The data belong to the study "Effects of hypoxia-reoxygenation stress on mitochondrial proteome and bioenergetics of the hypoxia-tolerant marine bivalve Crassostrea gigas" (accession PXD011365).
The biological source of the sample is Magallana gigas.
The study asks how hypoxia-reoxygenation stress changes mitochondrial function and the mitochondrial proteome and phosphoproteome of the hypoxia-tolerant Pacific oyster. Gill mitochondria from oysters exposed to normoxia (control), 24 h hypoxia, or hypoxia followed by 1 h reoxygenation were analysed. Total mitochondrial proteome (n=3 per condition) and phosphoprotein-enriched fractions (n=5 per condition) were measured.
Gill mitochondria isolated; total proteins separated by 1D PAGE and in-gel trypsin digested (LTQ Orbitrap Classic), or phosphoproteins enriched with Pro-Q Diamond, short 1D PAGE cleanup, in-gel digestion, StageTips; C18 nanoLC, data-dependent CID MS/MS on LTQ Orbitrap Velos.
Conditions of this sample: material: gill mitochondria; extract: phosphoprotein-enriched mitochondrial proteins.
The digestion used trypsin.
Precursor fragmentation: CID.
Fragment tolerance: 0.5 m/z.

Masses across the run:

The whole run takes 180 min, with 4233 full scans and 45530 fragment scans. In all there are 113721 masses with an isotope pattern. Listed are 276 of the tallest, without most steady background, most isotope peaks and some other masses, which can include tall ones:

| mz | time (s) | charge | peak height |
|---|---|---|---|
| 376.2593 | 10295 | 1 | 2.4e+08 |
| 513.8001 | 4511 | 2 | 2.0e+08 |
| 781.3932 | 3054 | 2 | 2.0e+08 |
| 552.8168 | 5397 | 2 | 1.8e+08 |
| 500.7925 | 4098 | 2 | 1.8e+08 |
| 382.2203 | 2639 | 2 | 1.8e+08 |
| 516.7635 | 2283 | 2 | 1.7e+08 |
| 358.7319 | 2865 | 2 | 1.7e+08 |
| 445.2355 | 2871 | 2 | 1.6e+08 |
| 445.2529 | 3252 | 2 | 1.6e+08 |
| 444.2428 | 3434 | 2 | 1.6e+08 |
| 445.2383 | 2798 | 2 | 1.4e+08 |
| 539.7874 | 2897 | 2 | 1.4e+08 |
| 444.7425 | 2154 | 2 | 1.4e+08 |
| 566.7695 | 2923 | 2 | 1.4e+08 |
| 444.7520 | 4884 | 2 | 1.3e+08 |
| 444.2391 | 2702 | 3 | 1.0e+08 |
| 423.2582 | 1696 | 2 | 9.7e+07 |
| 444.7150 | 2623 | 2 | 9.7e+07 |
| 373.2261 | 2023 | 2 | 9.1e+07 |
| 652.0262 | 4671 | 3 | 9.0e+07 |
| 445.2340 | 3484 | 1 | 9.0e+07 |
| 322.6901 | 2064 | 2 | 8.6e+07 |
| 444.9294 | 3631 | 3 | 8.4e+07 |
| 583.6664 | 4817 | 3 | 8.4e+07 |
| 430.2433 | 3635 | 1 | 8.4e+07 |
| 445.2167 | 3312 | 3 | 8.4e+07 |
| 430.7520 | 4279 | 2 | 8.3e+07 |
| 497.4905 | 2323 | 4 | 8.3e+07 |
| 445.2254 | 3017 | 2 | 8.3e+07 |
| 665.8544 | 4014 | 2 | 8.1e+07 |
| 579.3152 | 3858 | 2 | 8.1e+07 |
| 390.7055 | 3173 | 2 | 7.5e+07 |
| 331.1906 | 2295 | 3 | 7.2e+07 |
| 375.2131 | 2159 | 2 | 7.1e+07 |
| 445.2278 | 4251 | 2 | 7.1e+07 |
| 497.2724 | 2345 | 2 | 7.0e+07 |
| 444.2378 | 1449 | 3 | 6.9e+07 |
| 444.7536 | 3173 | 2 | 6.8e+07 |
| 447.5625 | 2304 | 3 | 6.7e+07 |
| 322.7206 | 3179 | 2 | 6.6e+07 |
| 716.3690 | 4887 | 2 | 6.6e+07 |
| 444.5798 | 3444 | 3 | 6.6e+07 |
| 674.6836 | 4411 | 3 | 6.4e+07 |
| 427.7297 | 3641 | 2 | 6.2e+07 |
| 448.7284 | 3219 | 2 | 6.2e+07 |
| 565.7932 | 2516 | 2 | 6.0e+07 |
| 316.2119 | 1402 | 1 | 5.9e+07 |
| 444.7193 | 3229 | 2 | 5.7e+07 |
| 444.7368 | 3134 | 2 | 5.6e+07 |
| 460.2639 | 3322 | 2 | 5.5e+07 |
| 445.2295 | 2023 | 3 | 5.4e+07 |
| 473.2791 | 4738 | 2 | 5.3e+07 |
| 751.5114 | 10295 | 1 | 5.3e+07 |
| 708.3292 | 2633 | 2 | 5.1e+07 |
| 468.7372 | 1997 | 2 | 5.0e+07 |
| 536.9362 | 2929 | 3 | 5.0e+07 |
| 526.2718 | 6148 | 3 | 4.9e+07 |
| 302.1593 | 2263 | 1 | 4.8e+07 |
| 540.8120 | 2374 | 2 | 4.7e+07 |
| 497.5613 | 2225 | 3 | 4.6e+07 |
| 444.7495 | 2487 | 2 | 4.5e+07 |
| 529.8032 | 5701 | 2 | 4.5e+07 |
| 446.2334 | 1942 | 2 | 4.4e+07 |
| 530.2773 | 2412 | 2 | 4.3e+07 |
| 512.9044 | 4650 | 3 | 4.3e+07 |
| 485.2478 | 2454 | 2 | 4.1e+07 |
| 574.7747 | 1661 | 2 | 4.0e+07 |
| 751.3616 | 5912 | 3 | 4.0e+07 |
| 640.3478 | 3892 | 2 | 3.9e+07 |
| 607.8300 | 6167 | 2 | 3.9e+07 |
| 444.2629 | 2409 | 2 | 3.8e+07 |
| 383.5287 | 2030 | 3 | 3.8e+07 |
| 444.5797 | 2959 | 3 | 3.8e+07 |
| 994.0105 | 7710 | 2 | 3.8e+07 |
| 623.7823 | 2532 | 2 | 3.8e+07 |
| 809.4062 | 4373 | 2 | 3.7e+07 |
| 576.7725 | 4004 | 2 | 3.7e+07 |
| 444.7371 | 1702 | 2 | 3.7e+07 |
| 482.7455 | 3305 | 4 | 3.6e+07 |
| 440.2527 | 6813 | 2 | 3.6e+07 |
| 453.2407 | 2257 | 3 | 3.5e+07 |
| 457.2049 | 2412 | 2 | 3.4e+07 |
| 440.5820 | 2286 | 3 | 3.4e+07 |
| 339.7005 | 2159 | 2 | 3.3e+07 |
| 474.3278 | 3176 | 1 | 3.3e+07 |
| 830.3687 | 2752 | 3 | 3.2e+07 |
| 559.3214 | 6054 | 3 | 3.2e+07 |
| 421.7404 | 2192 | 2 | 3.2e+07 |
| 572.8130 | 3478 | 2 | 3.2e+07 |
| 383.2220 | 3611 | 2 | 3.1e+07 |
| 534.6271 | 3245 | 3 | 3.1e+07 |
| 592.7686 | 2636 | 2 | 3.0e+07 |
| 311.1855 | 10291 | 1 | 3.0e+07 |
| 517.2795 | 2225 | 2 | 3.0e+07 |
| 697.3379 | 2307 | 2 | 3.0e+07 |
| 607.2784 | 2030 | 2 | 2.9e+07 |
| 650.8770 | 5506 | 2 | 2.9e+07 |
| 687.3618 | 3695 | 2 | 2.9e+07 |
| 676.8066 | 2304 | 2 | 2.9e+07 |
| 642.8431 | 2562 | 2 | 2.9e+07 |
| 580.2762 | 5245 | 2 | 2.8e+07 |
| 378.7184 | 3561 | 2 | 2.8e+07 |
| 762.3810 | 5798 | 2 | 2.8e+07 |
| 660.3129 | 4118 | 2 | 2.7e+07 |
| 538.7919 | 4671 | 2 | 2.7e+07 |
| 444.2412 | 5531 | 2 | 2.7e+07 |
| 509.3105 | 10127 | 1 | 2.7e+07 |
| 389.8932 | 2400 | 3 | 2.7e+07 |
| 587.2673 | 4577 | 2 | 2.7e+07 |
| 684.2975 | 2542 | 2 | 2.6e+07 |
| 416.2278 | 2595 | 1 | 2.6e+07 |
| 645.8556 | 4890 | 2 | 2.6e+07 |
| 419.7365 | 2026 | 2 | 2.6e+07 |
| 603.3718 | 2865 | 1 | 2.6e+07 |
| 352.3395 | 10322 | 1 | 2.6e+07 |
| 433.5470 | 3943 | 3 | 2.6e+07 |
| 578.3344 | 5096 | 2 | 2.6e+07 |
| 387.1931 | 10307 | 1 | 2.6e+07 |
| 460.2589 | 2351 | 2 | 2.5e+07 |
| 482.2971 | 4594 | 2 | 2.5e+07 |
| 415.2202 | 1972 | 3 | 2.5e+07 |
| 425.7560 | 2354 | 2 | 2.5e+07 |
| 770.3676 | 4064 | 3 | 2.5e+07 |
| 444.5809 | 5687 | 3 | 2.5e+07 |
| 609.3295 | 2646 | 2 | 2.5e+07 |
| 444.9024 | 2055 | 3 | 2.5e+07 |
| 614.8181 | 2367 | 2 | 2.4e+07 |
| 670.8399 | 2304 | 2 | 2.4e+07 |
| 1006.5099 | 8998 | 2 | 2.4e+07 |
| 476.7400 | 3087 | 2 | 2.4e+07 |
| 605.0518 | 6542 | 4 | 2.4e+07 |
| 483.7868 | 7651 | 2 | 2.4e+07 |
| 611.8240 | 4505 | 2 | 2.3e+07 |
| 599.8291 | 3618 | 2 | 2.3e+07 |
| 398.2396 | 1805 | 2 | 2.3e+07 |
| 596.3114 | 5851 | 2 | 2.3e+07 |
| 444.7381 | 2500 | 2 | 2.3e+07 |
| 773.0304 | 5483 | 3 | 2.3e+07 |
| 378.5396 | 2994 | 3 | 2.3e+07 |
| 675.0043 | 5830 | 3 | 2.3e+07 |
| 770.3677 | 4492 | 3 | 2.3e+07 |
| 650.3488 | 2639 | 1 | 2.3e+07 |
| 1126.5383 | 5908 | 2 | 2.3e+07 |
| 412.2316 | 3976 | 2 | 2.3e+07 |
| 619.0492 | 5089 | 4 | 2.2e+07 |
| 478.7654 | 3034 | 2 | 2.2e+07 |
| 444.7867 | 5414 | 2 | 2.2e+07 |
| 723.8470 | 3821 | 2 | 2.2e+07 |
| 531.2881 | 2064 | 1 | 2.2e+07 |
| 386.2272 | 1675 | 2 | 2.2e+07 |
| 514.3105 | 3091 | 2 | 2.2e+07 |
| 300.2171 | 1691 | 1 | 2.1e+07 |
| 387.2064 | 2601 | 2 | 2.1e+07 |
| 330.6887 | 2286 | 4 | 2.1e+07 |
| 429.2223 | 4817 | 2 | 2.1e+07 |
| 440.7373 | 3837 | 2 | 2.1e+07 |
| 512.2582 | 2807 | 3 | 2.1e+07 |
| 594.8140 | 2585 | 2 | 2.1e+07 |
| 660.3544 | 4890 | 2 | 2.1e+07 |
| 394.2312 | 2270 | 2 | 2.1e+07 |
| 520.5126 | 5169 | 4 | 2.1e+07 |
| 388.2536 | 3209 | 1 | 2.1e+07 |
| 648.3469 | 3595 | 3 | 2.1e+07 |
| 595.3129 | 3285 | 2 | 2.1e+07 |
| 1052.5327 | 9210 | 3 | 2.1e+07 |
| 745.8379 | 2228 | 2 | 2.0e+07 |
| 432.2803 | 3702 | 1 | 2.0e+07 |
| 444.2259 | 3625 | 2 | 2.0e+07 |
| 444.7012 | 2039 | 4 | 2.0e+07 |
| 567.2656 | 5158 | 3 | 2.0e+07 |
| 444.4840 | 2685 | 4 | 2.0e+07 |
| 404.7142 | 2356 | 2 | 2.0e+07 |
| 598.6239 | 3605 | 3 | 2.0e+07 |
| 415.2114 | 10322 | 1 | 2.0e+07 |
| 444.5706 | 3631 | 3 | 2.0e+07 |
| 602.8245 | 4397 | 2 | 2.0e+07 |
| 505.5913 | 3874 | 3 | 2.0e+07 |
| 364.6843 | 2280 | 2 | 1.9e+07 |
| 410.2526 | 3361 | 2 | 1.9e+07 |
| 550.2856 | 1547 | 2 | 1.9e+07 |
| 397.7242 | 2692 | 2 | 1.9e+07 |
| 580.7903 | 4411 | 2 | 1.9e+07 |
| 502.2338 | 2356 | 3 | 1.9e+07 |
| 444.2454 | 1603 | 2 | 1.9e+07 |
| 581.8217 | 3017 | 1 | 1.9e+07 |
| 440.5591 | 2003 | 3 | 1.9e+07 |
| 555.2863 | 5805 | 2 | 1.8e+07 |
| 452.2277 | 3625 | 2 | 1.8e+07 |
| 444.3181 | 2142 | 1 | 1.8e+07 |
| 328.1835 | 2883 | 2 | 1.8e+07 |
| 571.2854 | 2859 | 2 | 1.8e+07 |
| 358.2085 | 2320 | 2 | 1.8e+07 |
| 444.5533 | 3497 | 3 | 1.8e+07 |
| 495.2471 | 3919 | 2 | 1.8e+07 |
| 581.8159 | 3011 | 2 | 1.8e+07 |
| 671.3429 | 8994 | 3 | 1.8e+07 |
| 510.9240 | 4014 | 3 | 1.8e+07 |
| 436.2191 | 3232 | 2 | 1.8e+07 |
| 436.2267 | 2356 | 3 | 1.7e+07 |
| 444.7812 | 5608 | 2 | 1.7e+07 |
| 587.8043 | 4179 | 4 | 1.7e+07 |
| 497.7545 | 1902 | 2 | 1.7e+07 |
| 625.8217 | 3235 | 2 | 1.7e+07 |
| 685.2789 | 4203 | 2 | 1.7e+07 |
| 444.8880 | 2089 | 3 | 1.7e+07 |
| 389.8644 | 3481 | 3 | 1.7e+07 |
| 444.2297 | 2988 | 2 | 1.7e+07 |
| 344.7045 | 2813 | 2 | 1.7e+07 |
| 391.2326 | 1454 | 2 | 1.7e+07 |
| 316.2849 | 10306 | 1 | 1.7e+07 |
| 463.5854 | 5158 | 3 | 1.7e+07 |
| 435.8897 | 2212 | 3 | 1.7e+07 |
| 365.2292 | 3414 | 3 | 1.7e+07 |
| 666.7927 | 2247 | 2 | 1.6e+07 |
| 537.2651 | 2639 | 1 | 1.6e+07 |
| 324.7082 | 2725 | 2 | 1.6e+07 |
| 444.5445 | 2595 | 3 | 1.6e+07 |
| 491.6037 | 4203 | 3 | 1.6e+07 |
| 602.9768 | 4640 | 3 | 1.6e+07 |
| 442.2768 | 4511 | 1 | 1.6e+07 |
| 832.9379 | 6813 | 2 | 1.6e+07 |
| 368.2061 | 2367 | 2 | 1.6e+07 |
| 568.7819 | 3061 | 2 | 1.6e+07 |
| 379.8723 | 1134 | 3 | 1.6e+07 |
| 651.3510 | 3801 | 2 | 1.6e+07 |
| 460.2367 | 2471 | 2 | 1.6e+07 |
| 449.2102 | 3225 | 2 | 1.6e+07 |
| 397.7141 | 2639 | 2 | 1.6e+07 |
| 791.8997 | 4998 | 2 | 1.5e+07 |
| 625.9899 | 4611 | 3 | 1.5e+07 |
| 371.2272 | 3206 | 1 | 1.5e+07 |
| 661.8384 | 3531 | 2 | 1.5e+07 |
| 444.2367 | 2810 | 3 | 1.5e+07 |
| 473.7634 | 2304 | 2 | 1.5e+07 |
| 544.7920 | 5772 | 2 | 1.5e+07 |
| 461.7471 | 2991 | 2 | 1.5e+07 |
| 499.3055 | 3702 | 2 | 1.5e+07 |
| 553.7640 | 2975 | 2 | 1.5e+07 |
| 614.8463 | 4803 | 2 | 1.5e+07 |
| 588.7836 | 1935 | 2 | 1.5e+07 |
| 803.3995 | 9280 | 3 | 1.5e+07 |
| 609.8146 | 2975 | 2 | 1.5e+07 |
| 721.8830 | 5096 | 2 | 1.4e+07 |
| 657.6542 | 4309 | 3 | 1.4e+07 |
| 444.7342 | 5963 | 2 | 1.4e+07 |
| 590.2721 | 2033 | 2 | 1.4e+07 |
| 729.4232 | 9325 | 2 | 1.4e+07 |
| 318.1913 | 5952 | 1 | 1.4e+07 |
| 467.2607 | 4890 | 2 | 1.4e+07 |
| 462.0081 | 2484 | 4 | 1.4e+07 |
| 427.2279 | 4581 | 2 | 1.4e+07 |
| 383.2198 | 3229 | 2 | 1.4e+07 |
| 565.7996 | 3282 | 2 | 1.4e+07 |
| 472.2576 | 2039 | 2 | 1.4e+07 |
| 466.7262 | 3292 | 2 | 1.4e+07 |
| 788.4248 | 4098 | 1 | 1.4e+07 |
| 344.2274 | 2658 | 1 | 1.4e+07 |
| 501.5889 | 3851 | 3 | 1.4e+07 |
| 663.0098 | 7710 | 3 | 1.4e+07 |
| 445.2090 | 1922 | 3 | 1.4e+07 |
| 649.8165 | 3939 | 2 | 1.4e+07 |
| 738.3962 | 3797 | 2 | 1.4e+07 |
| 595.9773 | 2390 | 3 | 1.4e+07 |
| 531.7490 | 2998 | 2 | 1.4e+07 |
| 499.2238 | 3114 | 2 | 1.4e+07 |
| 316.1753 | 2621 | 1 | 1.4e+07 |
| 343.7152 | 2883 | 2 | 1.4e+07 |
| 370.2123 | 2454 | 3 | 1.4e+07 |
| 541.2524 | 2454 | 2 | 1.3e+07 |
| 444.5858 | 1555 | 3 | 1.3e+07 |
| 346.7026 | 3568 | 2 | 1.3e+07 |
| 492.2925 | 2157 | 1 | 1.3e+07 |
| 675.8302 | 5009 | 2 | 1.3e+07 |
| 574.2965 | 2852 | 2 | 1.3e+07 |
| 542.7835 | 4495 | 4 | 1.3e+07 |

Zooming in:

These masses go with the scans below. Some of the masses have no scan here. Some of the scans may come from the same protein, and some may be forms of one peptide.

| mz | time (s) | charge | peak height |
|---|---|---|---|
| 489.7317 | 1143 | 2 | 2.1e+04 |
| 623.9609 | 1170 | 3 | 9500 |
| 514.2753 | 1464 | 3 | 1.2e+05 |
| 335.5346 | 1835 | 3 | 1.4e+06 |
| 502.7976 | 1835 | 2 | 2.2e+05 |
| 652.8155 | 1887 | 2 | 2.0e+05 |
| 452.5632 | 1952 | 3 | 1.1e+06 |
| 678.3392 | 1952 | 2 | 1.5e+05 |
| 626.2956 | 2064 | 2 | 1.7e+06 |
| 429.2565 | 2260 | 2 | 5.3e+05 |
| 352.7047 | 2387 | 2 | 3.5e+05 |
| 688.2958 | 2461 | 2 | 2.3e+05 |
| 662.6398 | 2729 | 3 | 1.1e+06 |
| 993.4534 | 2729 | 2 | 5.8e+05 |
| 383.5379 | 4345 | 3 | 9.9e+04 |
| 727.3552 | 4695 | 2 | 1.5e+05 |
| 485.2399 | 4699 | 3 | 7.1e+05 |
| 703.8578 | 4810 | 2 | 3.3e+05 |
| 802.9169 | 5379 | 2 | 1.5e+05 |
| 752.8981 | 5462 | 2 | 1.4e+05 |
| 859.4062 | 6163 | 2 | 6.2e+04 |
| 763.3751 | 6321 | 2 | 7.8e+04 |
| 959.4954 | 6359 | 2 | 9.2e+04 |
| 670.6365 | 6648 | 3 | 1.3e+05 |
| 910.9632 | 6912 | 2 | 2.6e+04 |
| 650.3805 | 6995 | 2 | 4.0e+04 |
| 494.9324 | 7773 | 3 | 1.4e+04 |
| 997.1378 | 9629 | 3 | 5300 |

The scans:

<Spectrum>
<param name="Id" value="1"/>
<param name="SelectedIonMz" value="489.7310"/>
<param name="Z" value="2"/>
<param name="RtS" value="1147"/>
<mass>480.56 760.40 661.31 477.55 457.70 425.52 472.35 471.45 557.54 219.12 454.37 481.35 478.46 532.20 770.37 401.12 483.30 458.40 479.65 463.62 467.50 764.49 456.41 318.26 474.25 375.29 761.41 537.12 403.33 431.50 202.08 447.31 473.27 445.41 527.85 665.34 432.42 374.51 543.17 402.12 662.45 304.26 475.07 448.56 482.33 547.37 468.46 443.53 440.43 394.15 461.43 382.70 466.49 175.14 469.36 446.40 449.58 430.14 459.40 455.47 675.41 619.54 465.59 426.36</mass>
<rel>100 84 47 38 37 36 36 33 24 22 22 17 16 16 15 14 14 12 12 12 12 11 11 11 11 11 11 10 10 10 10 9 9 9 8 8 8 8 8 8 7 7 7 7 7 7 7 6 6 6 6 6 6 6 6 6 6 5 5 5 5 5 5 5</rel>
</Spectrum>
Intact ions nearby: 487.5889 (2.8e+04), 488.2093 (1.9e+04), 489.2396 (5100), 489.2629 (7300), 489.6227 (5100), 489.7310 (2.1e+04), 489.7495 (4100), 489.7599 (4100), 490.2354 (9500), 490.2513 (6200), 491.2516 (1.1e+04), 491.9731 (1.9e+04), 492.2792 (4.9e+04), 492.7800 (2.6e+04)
Peak identities: 175.14 y1, 304.26 y2, 403.33 y3, 532.20 y4, 661.31 y5, 760.40 y6, 454.37 y7^2, 219.12 b2, 318.26 b3, 447.31 b4, 675.41 b6, 480.56 precursor-18^2, 662.45 y5+i, 761.41 y6+i
Match: AM(+15.99)VEEVER
Probability correct: 99%
Source protein: Dynamin-type G domain-containing protein (A0A8W8K3G0, Magallana gigas)

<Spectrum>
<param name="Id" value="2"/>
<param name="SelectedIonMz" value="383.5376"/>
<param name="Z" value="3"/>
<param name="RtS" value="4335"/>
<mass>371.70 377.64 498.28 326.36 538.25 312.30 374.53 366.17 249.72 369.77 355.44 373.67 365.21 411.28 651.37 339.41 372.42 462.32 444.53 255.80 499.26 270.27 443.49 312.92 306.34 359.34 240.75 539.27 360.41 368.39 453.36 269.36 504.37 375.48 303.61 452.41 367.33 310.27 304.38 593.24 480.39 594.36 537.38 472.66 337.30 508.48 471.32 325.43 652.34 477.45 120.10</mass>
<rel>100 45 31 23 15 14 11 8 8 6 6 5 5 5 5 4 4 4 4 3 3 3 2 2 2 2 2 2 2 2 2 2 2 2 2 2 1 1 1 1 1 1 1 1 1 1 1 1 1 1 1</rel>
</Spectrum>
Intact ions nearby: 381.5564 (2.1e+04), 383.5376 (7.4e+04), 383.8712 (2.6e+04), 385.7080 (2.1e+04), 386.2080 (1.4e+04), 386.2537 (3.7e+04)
Peak identities: 411.28 y3, 498.28 y4, 249.72 y4^2, 306.34 y5^2, 538.25 b4, 651.37 b5, 326.36 b5^2, 369.77 b6^2, 377.64 precursor-18^3, 499.26 y4+i, 539.27 b4+i, 652.34 b5+i
Match: DKFFLSTYK
Probability correct: 80%
Source protein: D-beta-hydroxybutyrate dehydrogenase, mitochondrial (A0A8W8P0Y4, Magallana gigas), if the peptide is right

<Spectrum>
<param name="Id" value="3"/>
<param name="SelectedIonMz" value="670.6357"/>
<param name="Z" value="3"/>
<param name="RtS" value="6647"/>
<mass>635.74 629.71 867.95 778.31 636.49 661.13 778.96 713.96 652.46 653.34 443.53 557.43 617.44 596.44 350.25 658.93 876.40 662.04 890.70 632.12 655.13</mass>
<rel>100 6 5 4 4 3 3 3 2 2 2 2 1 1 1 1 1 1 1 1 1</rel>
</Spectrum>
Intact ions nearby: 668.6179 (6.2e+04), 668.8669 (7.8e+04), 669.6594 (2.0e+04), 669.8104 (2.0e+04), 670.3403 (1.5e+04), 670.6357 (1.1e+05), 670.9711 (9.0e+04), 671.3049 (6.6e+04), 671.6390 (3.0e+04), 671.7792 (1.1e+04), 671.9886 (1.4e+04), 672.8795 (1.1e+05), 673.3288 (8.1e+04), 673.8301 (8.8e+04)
Peak identities: -
Match: no reliable match

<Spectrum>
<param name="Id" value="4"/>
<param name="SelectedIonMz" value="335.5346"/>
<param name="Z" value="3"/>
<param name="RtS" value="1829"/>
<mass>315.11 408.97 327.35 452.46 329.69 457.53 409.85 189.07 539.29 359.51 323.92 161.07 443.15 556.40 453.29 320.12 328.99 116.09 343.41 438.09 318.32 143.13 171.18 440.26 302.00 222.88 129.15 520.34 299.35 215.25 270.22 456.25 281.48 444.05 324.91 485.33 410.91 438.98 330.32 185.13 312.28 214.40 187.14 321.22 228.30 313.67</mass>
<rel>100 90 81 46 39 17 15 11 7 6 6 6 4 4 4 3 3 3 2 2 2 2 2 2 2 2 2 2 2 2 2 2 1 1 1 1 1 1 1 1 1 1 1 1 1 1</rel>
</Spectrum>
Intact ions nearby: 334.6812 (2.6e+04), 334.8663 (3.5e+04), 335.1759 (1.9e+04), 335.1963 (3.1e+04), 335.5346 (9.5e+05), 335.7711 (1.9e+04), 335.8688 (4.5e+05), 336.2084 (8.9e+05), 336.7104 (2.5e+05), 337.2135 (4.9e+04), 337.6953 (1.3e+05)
Peak identities: 359.51 y6^2, 408.97 y7^2, 452.46 y8^2, 189.07 b2, 161.07 a2, 329.69 precursor-18^3
Match: TSVRPGFIK
Probability correct: 95%
Source protein: HSac2 domain-containing protein (CGI_10014127, K1PH90, Magallana gigas)

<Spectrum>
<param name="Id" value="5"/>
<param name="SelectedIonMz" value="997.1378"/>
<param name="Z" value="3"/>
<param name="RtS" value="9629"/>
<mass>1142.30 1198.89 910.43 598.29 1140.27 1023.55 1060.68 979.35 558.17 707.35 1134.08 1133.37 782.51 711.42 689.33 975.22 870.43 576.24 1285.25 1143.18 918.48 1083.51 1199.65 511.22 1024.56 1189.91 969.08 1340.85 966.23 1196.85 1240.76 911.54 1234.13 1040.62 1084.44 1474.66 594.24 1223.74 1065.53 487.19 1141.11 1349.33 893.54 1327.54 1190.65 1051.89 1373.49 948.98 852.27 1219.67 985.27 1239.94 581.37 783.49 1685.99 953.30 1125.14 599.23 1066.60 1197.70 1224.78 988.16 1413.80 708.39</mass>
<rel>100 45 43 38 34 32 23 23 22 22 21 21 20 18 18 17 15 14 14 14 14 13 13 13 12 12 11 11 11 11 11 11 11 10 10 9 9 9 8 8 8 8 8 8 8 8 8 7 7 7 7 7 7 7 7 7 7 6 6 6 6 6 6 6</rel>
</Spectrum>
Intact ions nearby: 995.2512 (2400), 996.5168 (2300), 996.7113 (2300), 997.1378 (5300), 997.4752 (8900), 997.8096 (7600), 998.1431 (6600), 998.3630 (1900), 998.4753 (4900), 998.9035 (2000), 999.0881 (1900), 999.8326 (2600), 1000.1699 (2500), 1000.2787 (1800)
Peak identities: 511.22 y4, 598.29 y5, 711.42 y6, 782.51 y7, 910.43 y8, 1023.55 y9, 1223.74 y11, 1060.68 y18^2, 1142.30 y19^2, 1198.89 y20^2, 1234.13 y21^2, 1349.33 y23^2, 594.24 b5, 707.35 b6, 870.43 b7, 1083.51 b9, 1327.54 b11, 1474.66 b12, 1040.62 b17^2, 1140.27 b19^2, 1196.85 b20^2, 581.37 y5-17, 893.54 y8-17, 576.24 b5-18, 689.33 b6-18, 1065.53 b9-18, 918.48 b15-18^2, 975.22 b16-18^2, 1340.85 b23^2 or y23-17^2, 599.23 y5+i, 708.39 b6+i, 783.49 y7+i, 911.54 y8+i, 1024.56 y9+i, 1066.60 b9-18+i, 1084.44 b9+i, 1224.78 y11+i
Match: EYETAIYNVDEFYESLIQAISNSYK
Probability correct: 99%
Source protein: HSac2 domain-containing protein (CGI_10014127, K1PH90, Magallana gigas)

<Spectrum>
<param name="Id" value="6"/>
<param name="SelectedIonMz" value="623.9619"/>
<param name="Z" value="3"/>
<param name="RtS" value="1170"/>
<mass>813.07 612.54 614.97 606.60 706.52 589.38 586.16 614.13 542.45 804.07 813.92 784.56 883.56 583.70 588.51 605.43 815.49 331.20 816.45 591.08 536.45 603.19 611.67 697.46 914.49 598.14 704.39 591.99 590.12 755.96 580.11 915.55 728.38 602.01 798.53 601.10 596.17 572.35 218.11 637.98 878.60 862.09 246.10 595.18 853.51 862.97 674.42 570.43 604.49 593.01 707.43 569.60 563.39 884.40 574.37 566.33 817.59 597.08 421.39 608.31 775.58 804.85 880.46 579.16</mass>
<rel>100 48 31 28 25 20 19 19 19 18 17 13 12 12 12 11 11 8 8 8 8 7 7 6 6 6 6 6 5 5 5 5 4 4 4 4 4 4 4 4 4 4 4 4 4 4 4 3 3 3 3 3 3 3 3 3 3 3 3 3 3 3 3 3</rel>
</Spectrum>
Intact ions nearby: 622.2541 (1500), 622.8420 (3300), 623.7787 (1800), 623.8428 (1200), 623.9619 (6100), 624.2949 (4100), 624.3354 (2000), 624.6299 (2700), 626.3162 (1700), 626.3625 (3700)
Peak identities: 704.39 y6, 572.35 y10^2, 637.98 y11^2, 706.52 y12^2, 755.96 y13^2, 784.56 y14^2, 813.07 y15^2, 542.45 y15^3, 878.60 y16^2, 246.10 b2, 596.17 b6, 583.70 b11^2, 798.53 b15^2, 804.07 y15-18^2, 218.11 a2
Match: NMGGVHMSSQHTVQTQK
Probability correct: 99%
Source protein: ODAD1 central coiled coil region domain-containing protein (A0A8W8KED1, Magallana gigas)

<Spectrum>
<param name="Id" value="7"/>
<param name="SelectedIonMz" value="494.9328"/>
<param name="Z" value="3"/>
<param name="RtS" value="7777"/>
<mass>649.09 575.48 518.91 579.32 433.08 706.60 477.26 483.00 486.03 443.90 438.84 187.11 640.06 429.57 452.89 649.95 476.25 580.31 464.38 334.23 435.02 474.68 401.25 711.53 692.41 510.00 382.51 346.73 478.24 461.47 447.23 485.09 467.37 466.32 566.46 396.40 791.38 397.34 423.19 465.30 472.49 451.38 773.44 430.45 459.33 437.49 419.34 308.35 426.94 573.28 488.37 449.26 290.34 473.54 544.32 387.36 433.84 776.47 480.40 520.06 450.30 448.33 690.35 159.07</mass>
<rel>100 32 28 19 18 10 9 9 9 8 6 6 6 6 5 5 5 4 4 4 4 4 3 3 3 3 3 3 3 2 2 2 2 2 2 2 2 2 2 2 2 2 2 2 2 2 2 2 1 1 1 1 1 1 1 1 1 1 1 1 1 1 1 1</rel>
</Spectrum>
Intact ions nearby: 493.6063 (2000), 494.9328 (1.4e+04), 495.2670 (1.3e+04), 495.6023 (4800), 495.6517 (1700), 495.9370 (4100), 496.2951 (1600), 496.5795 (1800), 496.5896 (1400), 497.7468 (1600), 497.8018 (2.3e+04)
Peak identities: 464.38 y4, 579.32 y5, 692.41 y6, 346.73 y6^2, 461.47 y8^2, 518.91 y9^2, 575.48 y10^2, 649.09 y11^2, 433.08 y11^3, 706.60 y12^2, 187.11 b2, 334.23 b3, 447.23 b4, 396.40 b7^2, 465.30 y4+i, 580.31 y5+i
Match: ADFLDKTLDGFIK
Probability correct: 99%
Source protein: Dynamin-type G domain-containing protein (A0A8W8K3G0, Magallana gigas)

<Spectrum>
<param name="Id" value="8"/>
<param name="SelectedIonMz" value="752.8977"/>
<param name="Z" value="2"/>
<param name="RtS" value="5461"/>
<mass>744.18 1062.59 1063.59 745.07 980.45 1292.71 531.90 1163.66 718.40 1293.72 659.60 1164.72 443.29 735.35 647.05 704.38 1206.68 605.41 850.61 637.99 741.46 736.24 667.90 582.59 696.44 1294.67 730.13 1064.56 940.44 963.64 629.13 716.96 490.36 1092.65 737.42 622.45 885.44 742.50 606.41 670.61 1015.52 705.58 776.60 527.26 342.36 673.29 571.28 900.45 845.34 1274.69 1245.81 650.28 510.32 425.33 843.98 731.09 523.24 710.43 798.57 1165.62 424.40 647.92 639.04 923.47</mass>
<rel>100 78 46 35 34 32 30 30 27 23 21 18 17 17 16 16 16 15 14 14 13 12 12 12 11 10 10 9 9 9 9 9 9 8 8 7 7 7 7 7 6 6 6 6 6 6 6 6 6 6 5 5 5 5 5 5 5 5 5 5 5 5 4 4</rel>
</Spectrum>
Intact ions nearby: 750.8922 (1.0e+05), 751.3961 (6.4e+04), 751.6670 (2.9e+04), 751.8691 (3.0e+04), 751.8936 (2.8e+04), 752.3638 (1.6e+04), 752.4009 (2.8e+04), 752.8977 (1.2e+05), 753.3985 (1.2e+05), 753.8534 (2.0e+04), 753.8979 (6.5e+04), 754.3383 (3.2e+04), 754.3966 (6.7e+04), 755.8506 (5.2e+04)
Peak identities: 490.36 y4, 605.41 y5, 704.38 y6, 1062.59 y9, 531.90 y9^2, 1163.66 y10, 582.59 y10^2, 1292.71 y11, 647.05 y11^2, 696.44 y12^2, 342.36 b3, 443.29 b4, 900.45 b8, 1015.52 b9, 1274.69 y11-18, 637.99 y11-18^2, 425.33 b4-18, 744.18 precursor-18^2, 606.41 y5+i, 705.58 y6+i, 1063.59 y9+i, 1164.72 y10+i, 1293.72 y11+i
Match: LVETPNFVDTEIK
Probability correct: 99%
Source protein: Endoplasmic reticulum resident protein 29 (A0A8W8K917, Magallana gigas)

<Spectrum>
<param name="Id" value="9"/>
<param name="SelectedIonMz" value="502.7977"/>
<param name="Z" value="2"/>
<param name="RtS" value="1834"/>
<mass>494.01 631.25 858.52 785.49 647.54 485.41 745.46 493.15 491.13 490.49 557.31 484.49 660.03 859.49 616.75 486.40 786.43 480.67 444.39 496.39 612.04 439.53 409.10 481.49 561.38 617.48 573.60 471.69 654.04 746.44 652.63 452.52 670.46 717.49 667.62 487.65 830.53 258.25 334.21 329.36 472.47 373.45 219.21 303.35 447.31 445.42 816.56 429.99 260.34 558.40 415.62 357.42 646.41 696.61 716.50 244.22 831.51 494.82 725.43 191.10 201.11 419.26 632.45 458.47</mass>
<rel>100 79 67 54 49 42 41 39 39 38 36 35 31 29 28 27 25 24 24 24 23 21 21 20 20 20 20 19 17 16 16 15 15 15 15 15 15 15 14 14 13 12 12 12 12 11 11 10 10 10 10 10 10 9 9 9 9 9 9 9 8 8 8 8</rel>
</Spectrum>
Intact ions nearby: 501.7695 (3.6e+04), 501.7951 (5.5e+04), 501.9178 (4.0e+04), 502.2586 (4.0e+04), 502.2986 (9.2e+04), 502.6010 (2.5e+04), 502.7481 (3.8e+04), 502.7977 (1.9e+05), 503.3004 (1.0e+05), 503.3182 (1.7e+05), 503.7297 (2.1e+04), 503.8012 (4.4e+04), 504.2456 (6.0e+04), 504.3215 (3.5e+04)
Peak identities: 561.38 y5, 717.49 y6, 816.56 y7, 452.52 y8^2, 444.39 b4, 745.46 b7, 858.52 b8, 260.34 y2 or a3, 494.01 precursor-18^2, 746.44 b7+i, 859.49 b8+i
Match: TSVRPGFIK
Probability correct: 98%
Source protein: HSac2 domain-containing protein (CGI_10014127, K1PH90, Magallana gigas)

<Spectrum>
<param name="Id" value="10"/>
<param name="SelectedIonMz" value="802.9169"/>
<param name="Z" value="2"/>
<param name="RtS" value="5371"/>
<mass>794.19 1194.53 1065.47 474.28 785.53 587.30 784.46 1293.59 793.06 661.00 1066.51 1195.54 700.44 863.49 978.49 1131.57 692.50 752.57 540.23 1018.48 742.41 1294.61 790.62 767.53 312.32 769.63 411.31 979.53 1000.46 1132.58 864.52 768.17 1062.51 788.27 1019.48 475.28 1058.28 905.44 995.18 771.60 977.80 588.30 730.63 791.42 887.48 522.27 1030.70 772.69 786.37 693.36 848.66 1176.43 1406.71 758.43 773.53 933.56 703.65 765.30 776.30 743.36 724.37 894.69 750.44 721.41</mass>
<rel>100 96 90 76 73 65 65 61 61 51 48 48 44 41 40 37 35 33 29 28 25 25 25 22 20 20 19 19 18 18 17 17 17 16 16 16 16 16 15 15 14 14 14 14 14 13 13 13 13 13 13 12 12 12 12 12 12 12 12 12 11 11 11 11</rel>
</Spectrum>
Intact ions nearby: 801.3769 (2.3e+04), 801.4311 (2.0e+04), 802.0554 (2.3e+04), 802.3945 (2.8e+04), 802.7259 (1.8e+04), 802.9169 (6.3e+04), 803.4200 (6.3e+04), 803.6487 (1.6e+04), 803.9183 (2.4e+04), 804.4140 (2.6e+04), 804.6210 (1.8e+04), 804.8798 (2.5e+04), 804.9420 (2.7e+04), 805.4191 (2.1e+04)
Peak identities: 474.28 y4, 587.30 y5, 700.44 y6, 863.49 y7, 978.49 y8, 1065.47 y9, 1194.53 y10, 1293.59 y11, 1406.71 y12, 752.57 y13^2, 312.32 b3, 411.31 b4, 540.23 b5, 742.41 b7, 905.44 b8, 1018.48 b9, 1131.57 b10, 522.27 b5-18, 724.37 b7-18, 887.48 b8-18, 1000.46 b9-18, 794.19 precursor-18^2, 475.28 y4+i, 588.30 y5+i, 743.36 b7+i, 864.52 y7+i, 979.53 y8+i, 1019.48 b9+i, 1066.51 y9+i, 1132.58 b10+i, 1195.54 y10+i, 1294.61 y11+i
Match: TPIVESDYLINANR
Probability correct: 99%
Source protein: D-beta-hydroxybutyrate dehydrogenase, mitochondrial (A0A8W8P0Y4, Magallana gigas)

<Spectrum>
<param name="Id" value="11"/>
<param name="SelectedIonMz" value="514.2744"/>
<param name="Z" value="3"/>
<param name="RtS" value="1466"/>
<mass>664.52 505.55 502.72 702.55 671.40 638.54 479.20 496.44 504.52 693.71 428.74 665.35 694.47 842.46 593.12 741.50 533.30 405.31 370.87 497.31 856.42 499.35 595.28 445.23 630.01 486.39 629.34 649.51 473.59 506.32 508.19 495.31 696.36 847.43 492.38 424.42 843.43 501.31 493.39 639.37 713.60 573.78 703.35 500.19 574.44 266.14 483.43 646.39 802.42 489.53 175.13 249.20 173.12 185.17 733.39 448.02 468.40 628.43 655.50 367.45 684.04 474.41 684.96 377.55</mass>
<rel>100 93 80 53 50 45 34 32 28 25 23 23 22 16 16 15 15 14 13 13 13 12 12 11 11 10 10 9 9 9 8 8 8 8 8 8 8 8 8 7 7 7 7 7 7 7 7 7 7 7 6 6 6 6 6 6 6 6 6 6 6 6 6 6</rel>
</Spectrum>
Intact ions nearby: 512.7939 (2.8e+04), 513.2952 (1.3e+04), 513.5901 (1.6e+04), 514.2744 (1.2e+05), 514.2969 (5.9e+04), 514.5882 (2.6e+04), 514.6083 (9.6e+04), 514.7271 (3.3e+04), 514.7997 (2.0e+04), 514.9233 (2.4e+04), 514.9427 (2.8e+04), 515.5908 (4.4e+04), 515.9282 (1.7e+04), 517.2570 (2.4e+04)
Peak identities: 175.13 y1, 405.31 y3, 533.30 y4, 646.39 y5, 733.39 y6, 847.43 y7, 424.42 y7^2, 638.54 y11^2, 702.55 y12^2, 266.14 b2, 496.44 b4, 595.28 b5, 684.04 b12^2, 628.43 y5-18, 479.20 b4-17, 497.31 b4+i
Match: HQETVVNSLKTER
Probability correct: 99%
Source protein: AP-2 complex subunit alpha (CGI_10019472, K1QAB1, Magallana gigas)

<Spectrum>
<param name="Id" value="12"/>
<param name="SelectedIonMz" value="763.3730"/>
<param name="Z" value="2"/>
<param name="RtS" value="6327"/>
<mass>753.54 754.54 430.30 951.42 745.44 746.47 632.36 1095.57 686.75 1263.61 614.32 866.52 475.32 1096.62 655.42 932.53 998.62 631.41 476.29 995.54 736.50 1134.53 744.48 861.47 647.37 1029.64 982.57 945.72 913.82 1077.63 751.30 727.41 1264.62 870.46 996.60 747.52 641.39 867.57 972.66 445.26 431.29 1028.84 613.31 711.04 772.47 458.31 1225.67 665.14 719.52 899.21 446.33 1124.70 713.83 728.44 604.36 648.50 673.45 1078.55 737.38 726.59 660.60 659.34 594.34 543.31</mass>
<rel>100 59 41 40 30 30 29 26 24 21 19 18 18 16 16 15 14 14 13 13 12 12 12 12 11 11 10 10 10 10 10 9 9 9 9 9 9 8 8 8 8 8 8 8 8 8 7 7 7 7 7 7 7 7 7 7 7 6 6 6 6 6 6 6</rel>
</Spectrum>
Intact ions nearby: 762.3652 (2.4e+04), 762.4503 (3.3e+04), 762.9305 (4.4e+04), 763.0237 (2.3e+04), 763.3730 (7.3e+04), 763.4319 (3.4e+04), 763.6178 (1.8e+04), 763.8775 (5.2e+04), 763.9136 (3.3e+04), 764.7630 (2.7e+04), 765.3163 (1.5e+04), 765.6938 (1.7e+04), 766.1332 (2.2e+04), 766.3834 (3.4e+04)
Peak identities: 746.47 y6, 861.47 y7, 932.53 y8, 1134.53 y10, 1263.61 y11, 594.34 b5, 665.14 b6, 631.41 y5-18, 632.36 y5-17 or y11^2, 747.52 y6+i, 1264.62 y11+i
Match: YVESDADPELLFK
Probability correct: 90%
Source protein: PITH domain-containing protein (CGI_10021984, K1QGE0, Magallana gigas)

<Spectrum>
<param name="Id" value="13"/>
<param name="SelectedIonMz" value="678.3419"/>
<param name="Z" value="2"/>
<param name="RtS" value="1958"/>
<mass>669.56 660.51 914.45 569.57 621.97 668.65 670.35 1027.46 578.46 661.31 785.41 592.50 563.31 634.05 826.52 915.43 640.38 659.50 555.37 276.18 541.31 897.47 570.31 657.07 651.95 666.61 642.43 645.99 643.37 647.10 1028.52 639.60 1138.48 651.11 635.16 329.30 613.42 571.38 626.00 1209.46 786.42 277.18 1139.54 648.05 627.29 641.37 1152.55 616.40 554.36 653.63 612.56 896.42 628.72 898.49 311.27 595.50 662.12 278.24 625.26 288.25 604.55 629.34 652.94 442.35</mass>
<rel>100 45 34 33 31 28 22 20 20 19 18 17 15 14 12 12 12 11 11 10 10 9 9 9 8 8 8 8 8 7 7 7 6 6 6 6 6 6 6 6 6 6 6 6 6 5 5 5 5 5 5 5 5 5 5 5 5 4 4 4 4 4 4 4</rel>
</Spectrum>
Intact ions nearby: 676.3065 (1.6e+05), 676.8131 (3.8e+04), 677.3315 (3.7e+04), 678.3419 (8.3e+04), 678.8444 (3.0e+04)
Peak identities: 555.37 y5, 670.35 y6, 785.41 y7, 914.45 y8, 1027.46 y9, 578.46 y10^2, 621.97 y11^2, 329.30 b3, 442.35 b4, 571.38 b5, 1209.46 b11, 896.42 y8-18, 897.47 y8-17, 311.27 b3-18, 554.36 b5-17, 569.57 y10-18^2 or b10^2, 669.56 precursor-18^2, 786.42 y7+i, 898.49 y8-17+i, 915.43 y8+i, 1028.52 y9+i
Match: ISQIEDDTHVAK
Probability correct: 99%
Source protein: Band 7 domain-containing protein (A0A8W8J6N8, Magallana gigas)

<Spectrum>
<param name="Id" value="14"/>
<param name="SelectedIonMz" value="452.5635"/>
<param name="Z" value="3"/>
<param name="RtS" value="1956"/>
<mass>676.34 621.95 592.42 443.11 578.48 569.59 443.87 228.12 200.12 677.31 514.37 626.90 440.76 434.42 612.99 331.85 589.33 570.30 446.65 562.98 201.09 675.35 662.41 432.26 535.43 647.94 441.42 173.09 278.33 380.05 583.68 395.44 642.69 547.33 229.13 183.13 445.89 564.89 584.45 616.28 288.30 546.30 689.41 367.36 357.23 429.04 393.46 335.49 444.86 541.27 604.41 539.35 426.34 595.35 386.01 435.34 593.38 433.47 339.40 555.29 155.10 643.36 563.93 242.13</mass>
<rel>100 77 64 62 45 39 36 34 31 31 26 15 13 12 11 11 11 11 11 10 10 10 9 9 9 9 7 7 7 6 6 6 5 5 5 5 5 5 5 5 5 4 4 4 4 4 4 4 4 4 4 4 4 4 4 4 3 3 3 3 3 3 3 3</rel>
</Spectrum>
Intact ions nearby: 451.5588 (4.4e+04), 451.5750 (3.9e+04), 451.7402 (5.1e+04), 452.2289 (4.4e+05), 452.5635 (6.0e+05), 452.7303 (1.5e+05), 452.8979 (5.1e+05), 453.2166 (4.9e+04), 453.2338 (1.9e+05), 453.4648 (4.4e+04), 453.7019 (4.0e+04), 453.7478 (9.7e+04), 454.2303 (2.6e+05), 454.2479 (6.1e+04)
The same neutral mass as scan 13, in a different charge state and at about the same time. Recurring here: scan 13's y5, y10^2 and y11^2.
Peak identities: 555.29 y5, 514.37 y9^2, 578.48 y10^2, 621.95 y11^2, 200.12 y2-18, 612.99 y11-18^2, 183.13 b2-18, 173.09 a2, 446.65 precursor-18^3
Match: ISQIEDDTHVAK
Probability correct: 95%
Source protein: Band 7 domain-containing protein (A0A8W8J6N8, Magallana gigas)

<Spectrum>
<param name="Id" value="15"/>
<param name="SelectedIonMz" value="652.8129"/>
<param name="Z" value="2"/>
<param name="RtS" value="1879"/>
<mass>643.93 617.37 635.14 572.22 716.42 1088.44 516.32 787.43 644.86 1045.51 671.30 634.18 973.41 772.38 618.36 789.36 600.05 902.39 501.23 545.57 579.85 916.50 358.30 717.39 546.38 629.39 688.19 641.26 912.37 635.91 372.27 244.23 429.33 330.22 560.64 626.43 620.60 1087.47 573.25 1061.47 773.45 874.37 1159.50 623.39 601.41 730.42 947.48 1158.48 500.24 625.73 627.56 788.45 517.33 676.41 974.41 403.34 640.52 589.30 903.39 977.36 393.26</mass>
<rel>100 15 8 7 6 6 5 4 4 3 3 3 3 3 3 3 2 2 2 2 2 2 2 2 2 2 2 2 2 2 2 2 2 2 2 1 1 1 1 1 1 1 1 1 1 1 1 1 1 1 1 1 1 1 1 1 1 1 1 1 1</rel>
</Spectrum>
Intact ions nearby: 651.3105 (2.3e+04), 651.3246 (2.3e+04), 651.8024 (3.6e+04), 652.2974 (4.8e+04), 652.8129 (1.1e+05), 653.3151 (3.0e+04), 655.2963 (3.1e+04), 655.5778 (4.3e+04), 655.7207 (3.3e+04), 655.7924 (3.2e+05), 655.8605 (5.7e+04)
Peak identities: 358.30 y3, 516.32 y5, 617.37 y6, 716.42 y7, 787.43 y8, 916.50 y9, 1045.51 y10, 789.36 b7, 501.23 b4-17, 572.22 b5-17, 671.30 b6-17, 772.38 b7-17, 643.93 precursor-18^2, 517.33 y5+i, 573.25 b5-17+i, 618.36 y6+i, 717.39 y7+i, 773.45 b7-17+i, 788.45 y8+i
Match: QMEEAVTSANPK
Probability correct: 99%
Source protein: D-beta-hydroxybutyrate dehydrogenase, mitochondrial (A0A8W8P0Y4, Magallana gigas)

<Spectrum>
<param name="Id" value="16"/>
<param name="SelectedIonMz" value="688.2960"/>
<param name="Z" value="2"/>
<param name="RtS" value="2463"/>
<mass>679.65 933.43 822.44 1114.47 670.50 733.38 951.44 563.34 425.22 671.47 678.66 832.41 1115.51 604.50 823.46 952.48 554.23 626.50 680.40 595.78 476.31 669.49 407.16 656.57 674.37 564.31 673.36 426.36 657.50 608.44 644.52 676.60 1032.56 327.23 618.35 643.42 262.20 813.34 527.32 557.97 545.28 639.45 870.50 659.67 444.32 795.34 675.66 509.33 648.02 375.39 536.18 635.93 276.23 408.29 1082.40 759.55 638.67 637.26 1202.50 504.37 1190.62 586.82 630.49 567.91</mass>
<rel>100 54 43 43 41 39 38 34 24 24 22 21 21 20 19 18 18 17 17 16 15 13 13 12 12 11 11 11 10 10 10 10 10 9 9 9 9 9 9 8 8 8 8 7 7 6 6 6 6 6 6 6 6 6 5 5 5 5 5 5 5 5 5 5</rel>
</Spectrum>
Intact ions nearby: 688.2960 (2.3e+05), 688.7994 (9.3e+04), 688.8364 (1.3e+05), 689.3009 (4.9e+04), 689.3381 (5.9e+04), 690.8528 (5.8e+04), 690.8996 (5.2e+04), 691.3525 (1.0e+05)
Peak identities: 276.23 y2, 375.39 y3, 476.31 y4, 563.34 y5, 822.44 y7, 951.44 y8, 1114.47 y9, 557.97 y9^2, 262.20 b2, 425.22 b3, 554.23 b4, 813.34 b6, 545.28 y5-18, 673.36 y6-18, 674.37 y6-17, 407.16 b3-18, 536.18 b4-18, 795.34 b6-18, 1082.40 b9-18, 679.65 precursor-18^2, 564.31 y5+i, 823.46 y7+i, 952.48 y8+i, 1115.51 y9+i
Match: C(+71.04)SYEMQSTVEK
Probability correct: 70%
Source protein: Dynamin-type G domain-containing protein (A0A8W8K3G0, Magallana gigas), if the peptide is right

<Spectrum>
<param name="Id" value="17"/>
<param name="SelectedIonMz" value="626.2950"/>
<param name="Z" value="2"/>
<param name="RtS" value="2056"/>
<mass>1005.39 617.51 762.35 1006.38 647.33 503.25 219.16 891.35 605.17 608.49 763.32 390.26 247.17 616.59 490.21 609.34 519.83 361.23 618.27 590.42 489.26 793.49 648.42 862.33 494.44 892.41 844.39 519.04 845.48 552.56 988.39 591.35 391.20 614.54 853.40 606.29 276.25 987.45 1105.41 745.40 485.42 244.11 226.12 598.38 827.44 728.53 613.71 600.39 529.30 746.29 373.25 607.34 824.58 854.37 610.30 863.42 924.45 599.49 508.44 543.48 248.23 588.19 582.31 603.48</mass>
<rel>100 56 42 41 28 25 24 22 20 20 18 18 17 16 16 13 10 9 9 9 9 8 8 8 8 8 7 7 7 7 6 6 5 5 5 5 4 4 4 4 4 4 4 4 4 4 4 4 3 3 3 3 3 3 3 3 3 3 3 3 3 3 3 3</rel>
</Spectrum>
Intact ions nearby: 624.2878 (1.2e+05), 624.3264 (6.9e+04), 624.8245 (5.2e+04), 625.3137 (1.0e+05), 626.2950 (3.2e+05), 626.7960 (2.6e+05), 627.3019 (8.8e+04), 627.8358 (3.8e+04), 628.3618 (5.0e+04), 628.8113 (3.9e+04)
Peak identities: 276.25 y2, 390.26 y3, 489.26 y4, 590.42 y5, 647.33 y6, 762.35 y7, 891.35 y8, 1005.39 y9, 503.25 y9^2, 247.17 b2, 361.23 b3, 490.21 b4, 605.17 b5, 862.33 b8, 1105.41 b10, 987.45 y9-18, 988.39 y9-17, 588.19 b5-17, 844.39 b8-18, 219.16 a2, 617.51 precursor-18^2, 391.20 y3+i, 606.29 b5+i, 648.42 y6+i, 863.42 b8+i, 892.41 y8+i, 1006.38 y9+i
Match: FVNEDGTVNEK
Probability correct: 99%
Source protein: Dystroglycan 1 (A0A8W8LWL0, Magallana gigas)

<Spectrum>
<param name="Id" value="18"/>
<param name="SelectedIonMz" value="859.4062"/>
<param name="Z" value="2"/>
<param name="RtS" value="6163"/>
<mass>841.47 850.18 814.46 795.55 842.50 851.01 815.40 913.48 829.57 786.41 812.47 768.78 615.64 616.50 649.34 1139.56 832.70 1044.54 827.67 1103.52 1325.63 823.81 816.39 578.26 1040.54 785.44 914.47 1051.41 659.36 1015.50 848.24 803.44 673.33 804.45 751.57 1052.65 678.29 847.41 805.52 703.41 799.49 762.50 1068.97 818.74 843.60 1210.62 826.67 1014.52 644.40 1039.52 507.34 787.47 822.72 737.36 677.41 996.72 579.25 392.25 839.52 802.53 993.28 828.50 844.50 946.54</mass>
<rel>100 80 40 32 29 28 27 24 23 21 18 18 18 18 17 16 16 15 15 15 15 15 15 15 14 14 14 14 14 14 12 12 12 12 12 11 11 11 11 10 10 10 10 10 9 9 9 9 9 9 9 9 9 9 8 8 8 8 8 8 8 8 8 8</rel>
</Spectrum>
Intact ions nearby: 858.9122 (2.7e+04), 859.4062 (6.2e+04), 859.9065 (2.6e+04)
Peak identities: -
Match: none found

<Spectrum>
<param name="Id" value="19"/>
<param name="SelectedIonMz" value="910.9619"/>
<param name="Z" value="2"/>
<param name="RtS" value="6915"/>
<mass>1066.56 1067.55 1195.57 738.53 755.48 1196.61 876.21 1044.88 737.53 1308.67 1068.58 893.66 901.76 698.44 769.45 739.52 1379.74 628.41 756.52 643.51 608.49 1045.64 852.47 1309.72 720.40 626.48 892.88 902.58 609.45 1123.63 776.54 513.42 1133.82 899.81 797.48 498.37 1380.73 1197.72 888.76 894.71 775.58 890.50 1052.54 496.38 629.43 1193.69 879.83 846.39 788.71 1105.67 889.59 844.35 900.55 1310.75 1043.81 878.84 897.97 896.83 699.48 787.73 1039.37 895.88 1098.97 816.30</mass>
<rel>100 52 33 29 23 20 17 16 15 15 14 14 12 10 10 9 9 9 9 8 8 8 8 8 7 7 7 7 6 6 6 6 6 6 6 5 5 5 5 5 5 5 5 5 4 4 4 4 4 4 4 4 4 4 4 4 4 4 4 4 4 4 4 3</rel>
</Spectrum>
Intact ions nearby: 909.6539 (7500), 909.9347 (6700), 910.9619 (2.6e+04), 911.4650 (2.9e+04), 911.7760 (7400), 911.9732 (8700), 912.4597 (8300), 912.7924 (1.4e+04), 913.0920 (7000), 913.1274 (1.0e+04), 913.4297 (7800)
Peak identities: 498.37 y3, 698.44 y5, 769.45 y6, 1066.56 y9, 1195.57 y10, 1308.67 y11, 1379.74 y12, 797.48 y14^2, 513.42 b5, 626.48 b6, 755.48 b7, 852.47 b8, 1052.54 b10, 1123.63 b11, 496.38 b5-17, 608.49 b6-18, 737.53 b7-18, 738.53 b7-17, 1105.67 b11-18, 1193.69 b12-17, 699.48 y5+i, 739.52 b7-17+i, 756.52 b7+i, 1067.55 y9+i, 1196.61 y10+i, 1309.72 y11+i, 1380.73 y12+i
Match: NLTLALEPEAASLYC(+57.02)R
Probability correct: 99%
Source protein: Heat shock 70 kDa protein 12A (CGI_10024620, K1S3Z3, Magallana gigas)

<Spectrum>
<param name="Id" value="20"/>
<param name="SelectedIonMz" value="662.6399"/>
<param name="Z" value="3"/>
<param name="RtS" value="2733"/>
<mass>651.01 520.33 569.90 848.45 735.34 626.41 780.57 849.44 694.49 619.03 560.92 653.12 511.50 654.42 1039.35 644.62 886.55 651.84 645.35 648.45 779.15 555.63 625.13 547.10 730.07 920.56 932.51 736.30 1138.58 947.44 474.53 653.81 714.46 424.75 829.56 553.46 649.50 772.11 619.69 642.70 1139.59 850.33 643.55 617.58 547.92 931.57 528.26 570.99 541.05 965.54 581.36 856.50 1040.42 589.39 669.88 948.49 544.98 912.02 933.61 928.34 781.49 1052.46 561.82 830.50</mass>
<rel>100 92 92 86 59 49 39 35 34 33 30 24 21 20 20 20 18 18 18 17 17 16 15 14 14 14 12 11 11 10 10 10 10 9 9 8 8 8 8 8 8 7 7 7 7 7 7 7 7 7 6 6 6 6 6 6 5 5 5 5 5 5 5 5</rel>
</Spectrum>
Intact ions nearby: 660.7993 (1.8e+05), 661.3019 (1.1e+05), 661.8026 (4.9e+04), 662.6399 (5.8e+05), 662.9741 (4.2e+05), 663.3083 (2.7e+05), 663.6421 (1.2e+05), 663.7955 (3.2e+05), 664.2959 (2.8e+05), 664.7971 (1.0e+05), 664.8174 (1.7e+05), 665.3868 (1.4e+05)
Peak identities: 648.45 y5, 735.34 y6, 848.45 y7, 424.75 y7^2, 947.44 y8, 474.53 y8^2, 714.46 y12^2, 779.15 y13^2, 829.56 y14^2, 553.46 y14^3, 886.55 y15^2, 625.13 y16^3, 1039.35 b9, 520.33 b9^2, 1138.58 b10, 569.90 b10^2, 626.41 b11^2, 669.88 b12^2, 856.50 b15^2, 920.56 b16^2, 560.92 b10-18^2, 649.50 y5+i, 736.30 y6+i, 849.44 y7+i, 948.49 y8+i, 1040.42 b9+i, 1139.59 b10+i
Match: (+42.01)-ATNTETHNQVLSDEEQK
Probability correct: 99%
Source protein: HSac2 domain-containing protein (CGI_10014127, K1PH90, Magallana gigas)

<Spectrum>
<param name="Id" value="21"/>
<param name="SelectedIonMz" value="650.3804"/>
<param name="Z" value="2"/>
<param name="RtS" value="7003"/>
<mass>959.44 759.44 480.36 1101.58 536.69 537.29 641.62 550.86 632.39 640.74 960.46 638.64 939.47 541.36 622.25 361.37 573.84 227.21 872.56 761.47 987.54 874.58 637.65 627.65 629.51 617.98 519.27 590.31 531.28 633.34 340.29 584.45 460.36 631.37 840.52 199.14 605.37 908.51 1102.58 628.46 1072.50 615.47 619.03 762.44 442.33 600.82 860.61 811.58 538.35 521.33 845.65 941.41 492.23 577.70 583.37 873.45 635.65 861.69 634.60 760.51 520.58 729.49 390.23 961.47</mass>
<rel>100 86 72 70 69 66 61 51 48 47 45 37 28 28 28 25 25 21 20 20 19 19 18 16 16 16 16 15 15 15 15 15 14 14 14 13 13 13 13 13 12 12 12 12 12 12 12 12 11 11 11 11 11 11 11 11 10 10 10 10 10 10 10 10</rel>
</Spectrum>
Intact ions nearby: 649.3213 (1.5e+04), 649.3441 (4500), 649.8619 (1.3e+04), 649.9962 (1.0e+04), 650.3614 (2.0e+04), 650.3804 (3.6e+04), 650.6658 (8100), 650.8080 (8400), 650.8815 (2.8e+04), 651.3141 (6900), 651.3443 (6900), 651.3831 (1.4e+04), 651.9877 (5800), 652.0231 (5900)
Peak identities: 361.37 y3, 460.36 y4, 531.28 y5, 759.44 y7, 872.56 y8, 987.54 y9, 1101.58 y10, 600.82 y11^2, 199.14 b2, 541.36 b5, 840.52 b8, 939.47 b9, 442.33 y4-18, 641.62 precursor-18^2, 760.51 y7+i, 873.45 y8+i, 1102.58 y10+i
Match: VVNDLLDAVTLK
Probability correct: 99%
Source protein: ABC transporter domain-containing protein (A0A8W8LR65, Magallana gigas)

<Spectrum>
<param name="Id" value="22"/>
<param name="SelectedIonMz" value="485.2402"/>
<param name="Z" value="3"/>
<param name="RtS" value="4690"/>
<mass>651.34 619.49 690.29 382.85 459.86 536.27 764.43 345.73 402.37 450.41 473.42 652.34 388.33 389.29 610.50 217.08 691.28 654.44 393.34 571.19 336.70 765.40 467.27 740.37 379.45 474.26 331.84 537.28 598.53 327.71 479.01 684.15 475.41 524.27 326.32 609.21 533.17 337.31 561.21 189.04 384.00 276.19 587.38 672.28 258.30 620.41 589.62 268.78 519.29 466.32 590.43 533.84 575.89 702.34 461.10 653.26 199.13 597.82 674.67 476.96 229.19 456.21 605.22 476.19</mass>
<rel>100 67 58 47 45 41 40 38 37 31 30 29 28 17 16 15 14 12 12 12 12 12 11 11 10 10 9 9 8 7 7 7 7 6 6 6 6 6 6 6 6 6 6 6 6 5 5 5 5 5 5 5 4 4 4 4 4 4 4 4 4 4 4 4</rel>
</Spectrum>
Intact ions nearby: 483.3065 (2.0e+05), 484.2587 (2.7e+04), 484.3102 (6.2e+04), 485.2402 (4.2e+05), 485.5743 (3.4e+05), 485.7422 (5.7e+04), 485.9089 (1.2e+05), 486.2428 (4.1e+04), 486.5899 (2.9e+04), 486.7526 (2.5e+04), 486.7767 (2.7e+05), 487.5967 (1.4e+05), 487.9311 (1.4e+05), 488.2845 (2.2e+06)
Peak identities: 276.19 y2, 389.29 y3, 536.27 y4, 651.34 y5, 764.43 y6, 382.85 y6^2, 619.49 y10^2, 217.08 b2, 561.21 b5, 690.29 b6, 345.73 b6^2, 402.37 b7^2, 459.86 b8^2, 654.44 b11^2, 519.29 y4-17, 610.50 y10-18^2, 672.28 b6-18, 336.70 b6-18^2, 393.34 b7-18^2, 189.04 a2, 537.28 y4+i, 652.34 y5+i, 691.28 b6+i, 765.40 y6+i
Match: SEKESELDFLEK
Probability correct: 99%
Source protein: Dynamin-type G domain-containing protein (A0A8W8K3G0, Magallana gigas)

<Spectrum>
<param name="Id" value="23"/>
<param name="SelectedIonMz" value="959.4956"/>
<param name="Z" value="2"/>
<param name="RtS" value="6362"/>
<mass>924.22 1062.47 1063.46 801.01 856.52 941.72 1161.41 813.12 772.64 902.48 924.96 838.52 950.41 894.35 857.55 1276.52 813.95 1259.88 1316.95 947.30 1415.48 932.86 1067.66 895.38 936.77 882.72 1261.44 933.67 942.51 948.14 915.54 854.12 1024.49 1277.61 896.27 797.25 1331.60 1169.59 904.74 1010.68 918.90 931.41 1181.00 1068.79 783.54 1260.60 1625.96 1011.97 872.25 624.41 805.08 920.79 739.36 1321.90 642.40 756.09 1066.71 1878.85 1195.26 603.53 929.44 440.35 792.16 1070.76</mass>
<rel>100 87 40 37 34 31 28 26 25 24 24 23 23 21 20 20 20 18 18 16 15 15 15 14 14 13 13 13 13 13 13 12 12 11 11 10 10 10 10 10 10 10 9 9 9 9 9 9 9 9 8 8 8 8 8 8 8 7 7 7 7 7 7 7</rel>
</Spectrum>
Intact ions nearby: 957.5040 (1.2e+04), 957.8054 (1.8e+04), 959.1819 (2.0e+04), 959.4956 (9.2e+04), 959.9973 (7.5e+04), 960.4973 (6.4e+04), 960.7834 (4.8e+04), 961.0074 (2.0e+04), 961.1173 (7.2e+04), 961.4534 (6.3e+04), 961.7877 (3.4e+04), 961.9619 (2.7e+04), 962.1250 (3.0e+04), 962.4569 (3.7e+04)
Peak identities: -
Match: no confident match

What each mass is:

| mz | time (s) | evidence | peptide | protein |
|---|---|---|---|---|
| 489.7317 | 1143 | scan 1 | AM(+15.99)VEEVER | Dynamin-type G domain-containing protein (A0A8W8K3G0) |
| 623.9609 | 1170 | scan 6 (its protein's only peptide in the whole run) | NMGGVHMSSQHTVQTQK | ODAD1 central coiled coil region domain-containing protein (A0A8W8KED1) (rests on one peptide) |
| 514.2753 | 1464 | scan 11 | HQETVVNSLKTER | AP-2 complex subunit alpha (K1QAB1) |
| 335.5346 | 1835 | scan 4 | TSVRPGFIK | HSac2 domain-containing protein (K1PH90) |
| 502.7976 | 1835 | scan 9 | TSVRPGFIK | HSac2 domain-containing protein (K1PH90) |
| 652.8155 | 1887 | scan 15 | QMEEAVTSANPK | D-beta-hydroxybutyrate dehydrogenase, mitochondrial (A0A8W8P0Y4) |
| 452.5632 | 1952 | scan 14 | ISQIEDDTHVAK | Band 7 domain-containing protein (A0A8W8J6N8) |
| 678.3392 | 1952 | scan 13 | ISQIEDDTHVAK | Band 7 domain-containing protein (A0A8W8J6N8) |
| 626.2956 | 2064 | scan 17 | FVNEDGTVNEK | Dystroglycan 1 (A0A8W8LWL0) |
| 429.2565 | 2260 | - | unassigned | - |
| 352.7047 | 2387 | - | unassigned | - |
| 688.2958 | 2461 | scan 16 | C(+71.04)SYEMQSTVEK (uncertain) | Dynamin-type G domain-containing protein (A0A8W8K3G0), if the peptide is right |
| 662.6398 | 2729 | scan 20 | (+42.01)-ATNTETHNQVLSDEEQK | HSac2 domain-containing protein (K1PH90) |
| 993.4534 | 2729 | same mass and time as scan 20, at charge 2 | (+42.01)-ATNTETHNQVLSDEEQK | HSac2 domain-containing protein (K1PH90) |
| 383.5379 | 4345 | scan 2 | DKFFLSTYK (uncertain) | D-beta-hydroxybutyrate dehydrogenase, mitochondrial (A0A8W8P0Y4), if the peptide is right |
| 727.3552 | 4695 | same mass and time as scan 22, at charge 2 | SEKESELDFLEK | Dynamin-type G domain-containing protein (A0A8W8K3G0) |
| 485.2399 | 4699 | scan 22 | SEKESELDFLEK | Dynamin-type G domain-containing protein (A0A8W8K3G0) |
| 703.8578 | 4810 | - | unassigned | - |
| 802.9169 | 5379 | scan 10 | TPIVESDYLINANR | D-beta-hydroxybutyrate dehydrogenase, mitochondrial (A0A8W8P0Y4) |
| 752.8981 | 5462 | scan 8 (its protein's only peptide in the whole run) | LVETPNFVDTEIK | Endoplasmic reticulum resident protein 29 (A0A8W8K917) (rests on one peptide) |
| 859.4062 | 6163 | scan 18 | unassigned | - |
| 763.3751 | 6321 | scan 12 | YVESDADPELLFK | PITH domain-containing protein (K1QGE0) |
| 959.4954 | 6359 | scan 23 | unassigned | - |
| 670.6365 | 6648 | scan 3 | unassigned | - |
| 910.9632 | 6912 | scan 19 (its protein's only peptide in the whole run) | NLTLALEPEAASLYC(+57.02)R | Heat shock 70 kDa protein 12A (K1S3Z3) (rests on one peptide) |
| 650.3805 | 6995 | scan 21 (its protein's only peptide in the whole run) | VVNDLLDAVTLK | ABC transporter domain-containing protein (A0A8W8LR65) (rests on one peptide) |
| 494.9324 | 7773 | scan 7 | ADFLDKTLDGFIK | Dynamin-type G domain-containing protein (A0A8W8K3G0) |
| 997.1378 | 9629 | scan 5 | EYETAIYNVDEFYESLIQAISNSYK | HSac2 domain-containing protein (K1PH90) |

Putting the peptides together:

- Scans 1, 7 and 22: 3 peptides of Dynamin-type G domain-containing protein (A0A8W8K3G0, Magallana gigas). These scans cover residues 390-401, 416-423 and 720-732 of its 740 residues. Scan 16 may belong here too.
- Scans 4, 5, 9 and 20: 3 peptides of HSac2 domain-containing protein (CGI_10014127, K1PH90, Magallana gigas). These scans cover residues 2-18, 70-78 and 226-250 of its 294 residues.
- Scans 10 and 15: 2 peptides of D-beta-hydroxybutyrate dehydrogenase, mitochondrial (A0A8W8P0Y4, Magallana gigas). These scans cover residues 339-352 and 395-406 of its 478 residues. Scan 2 may belong here too.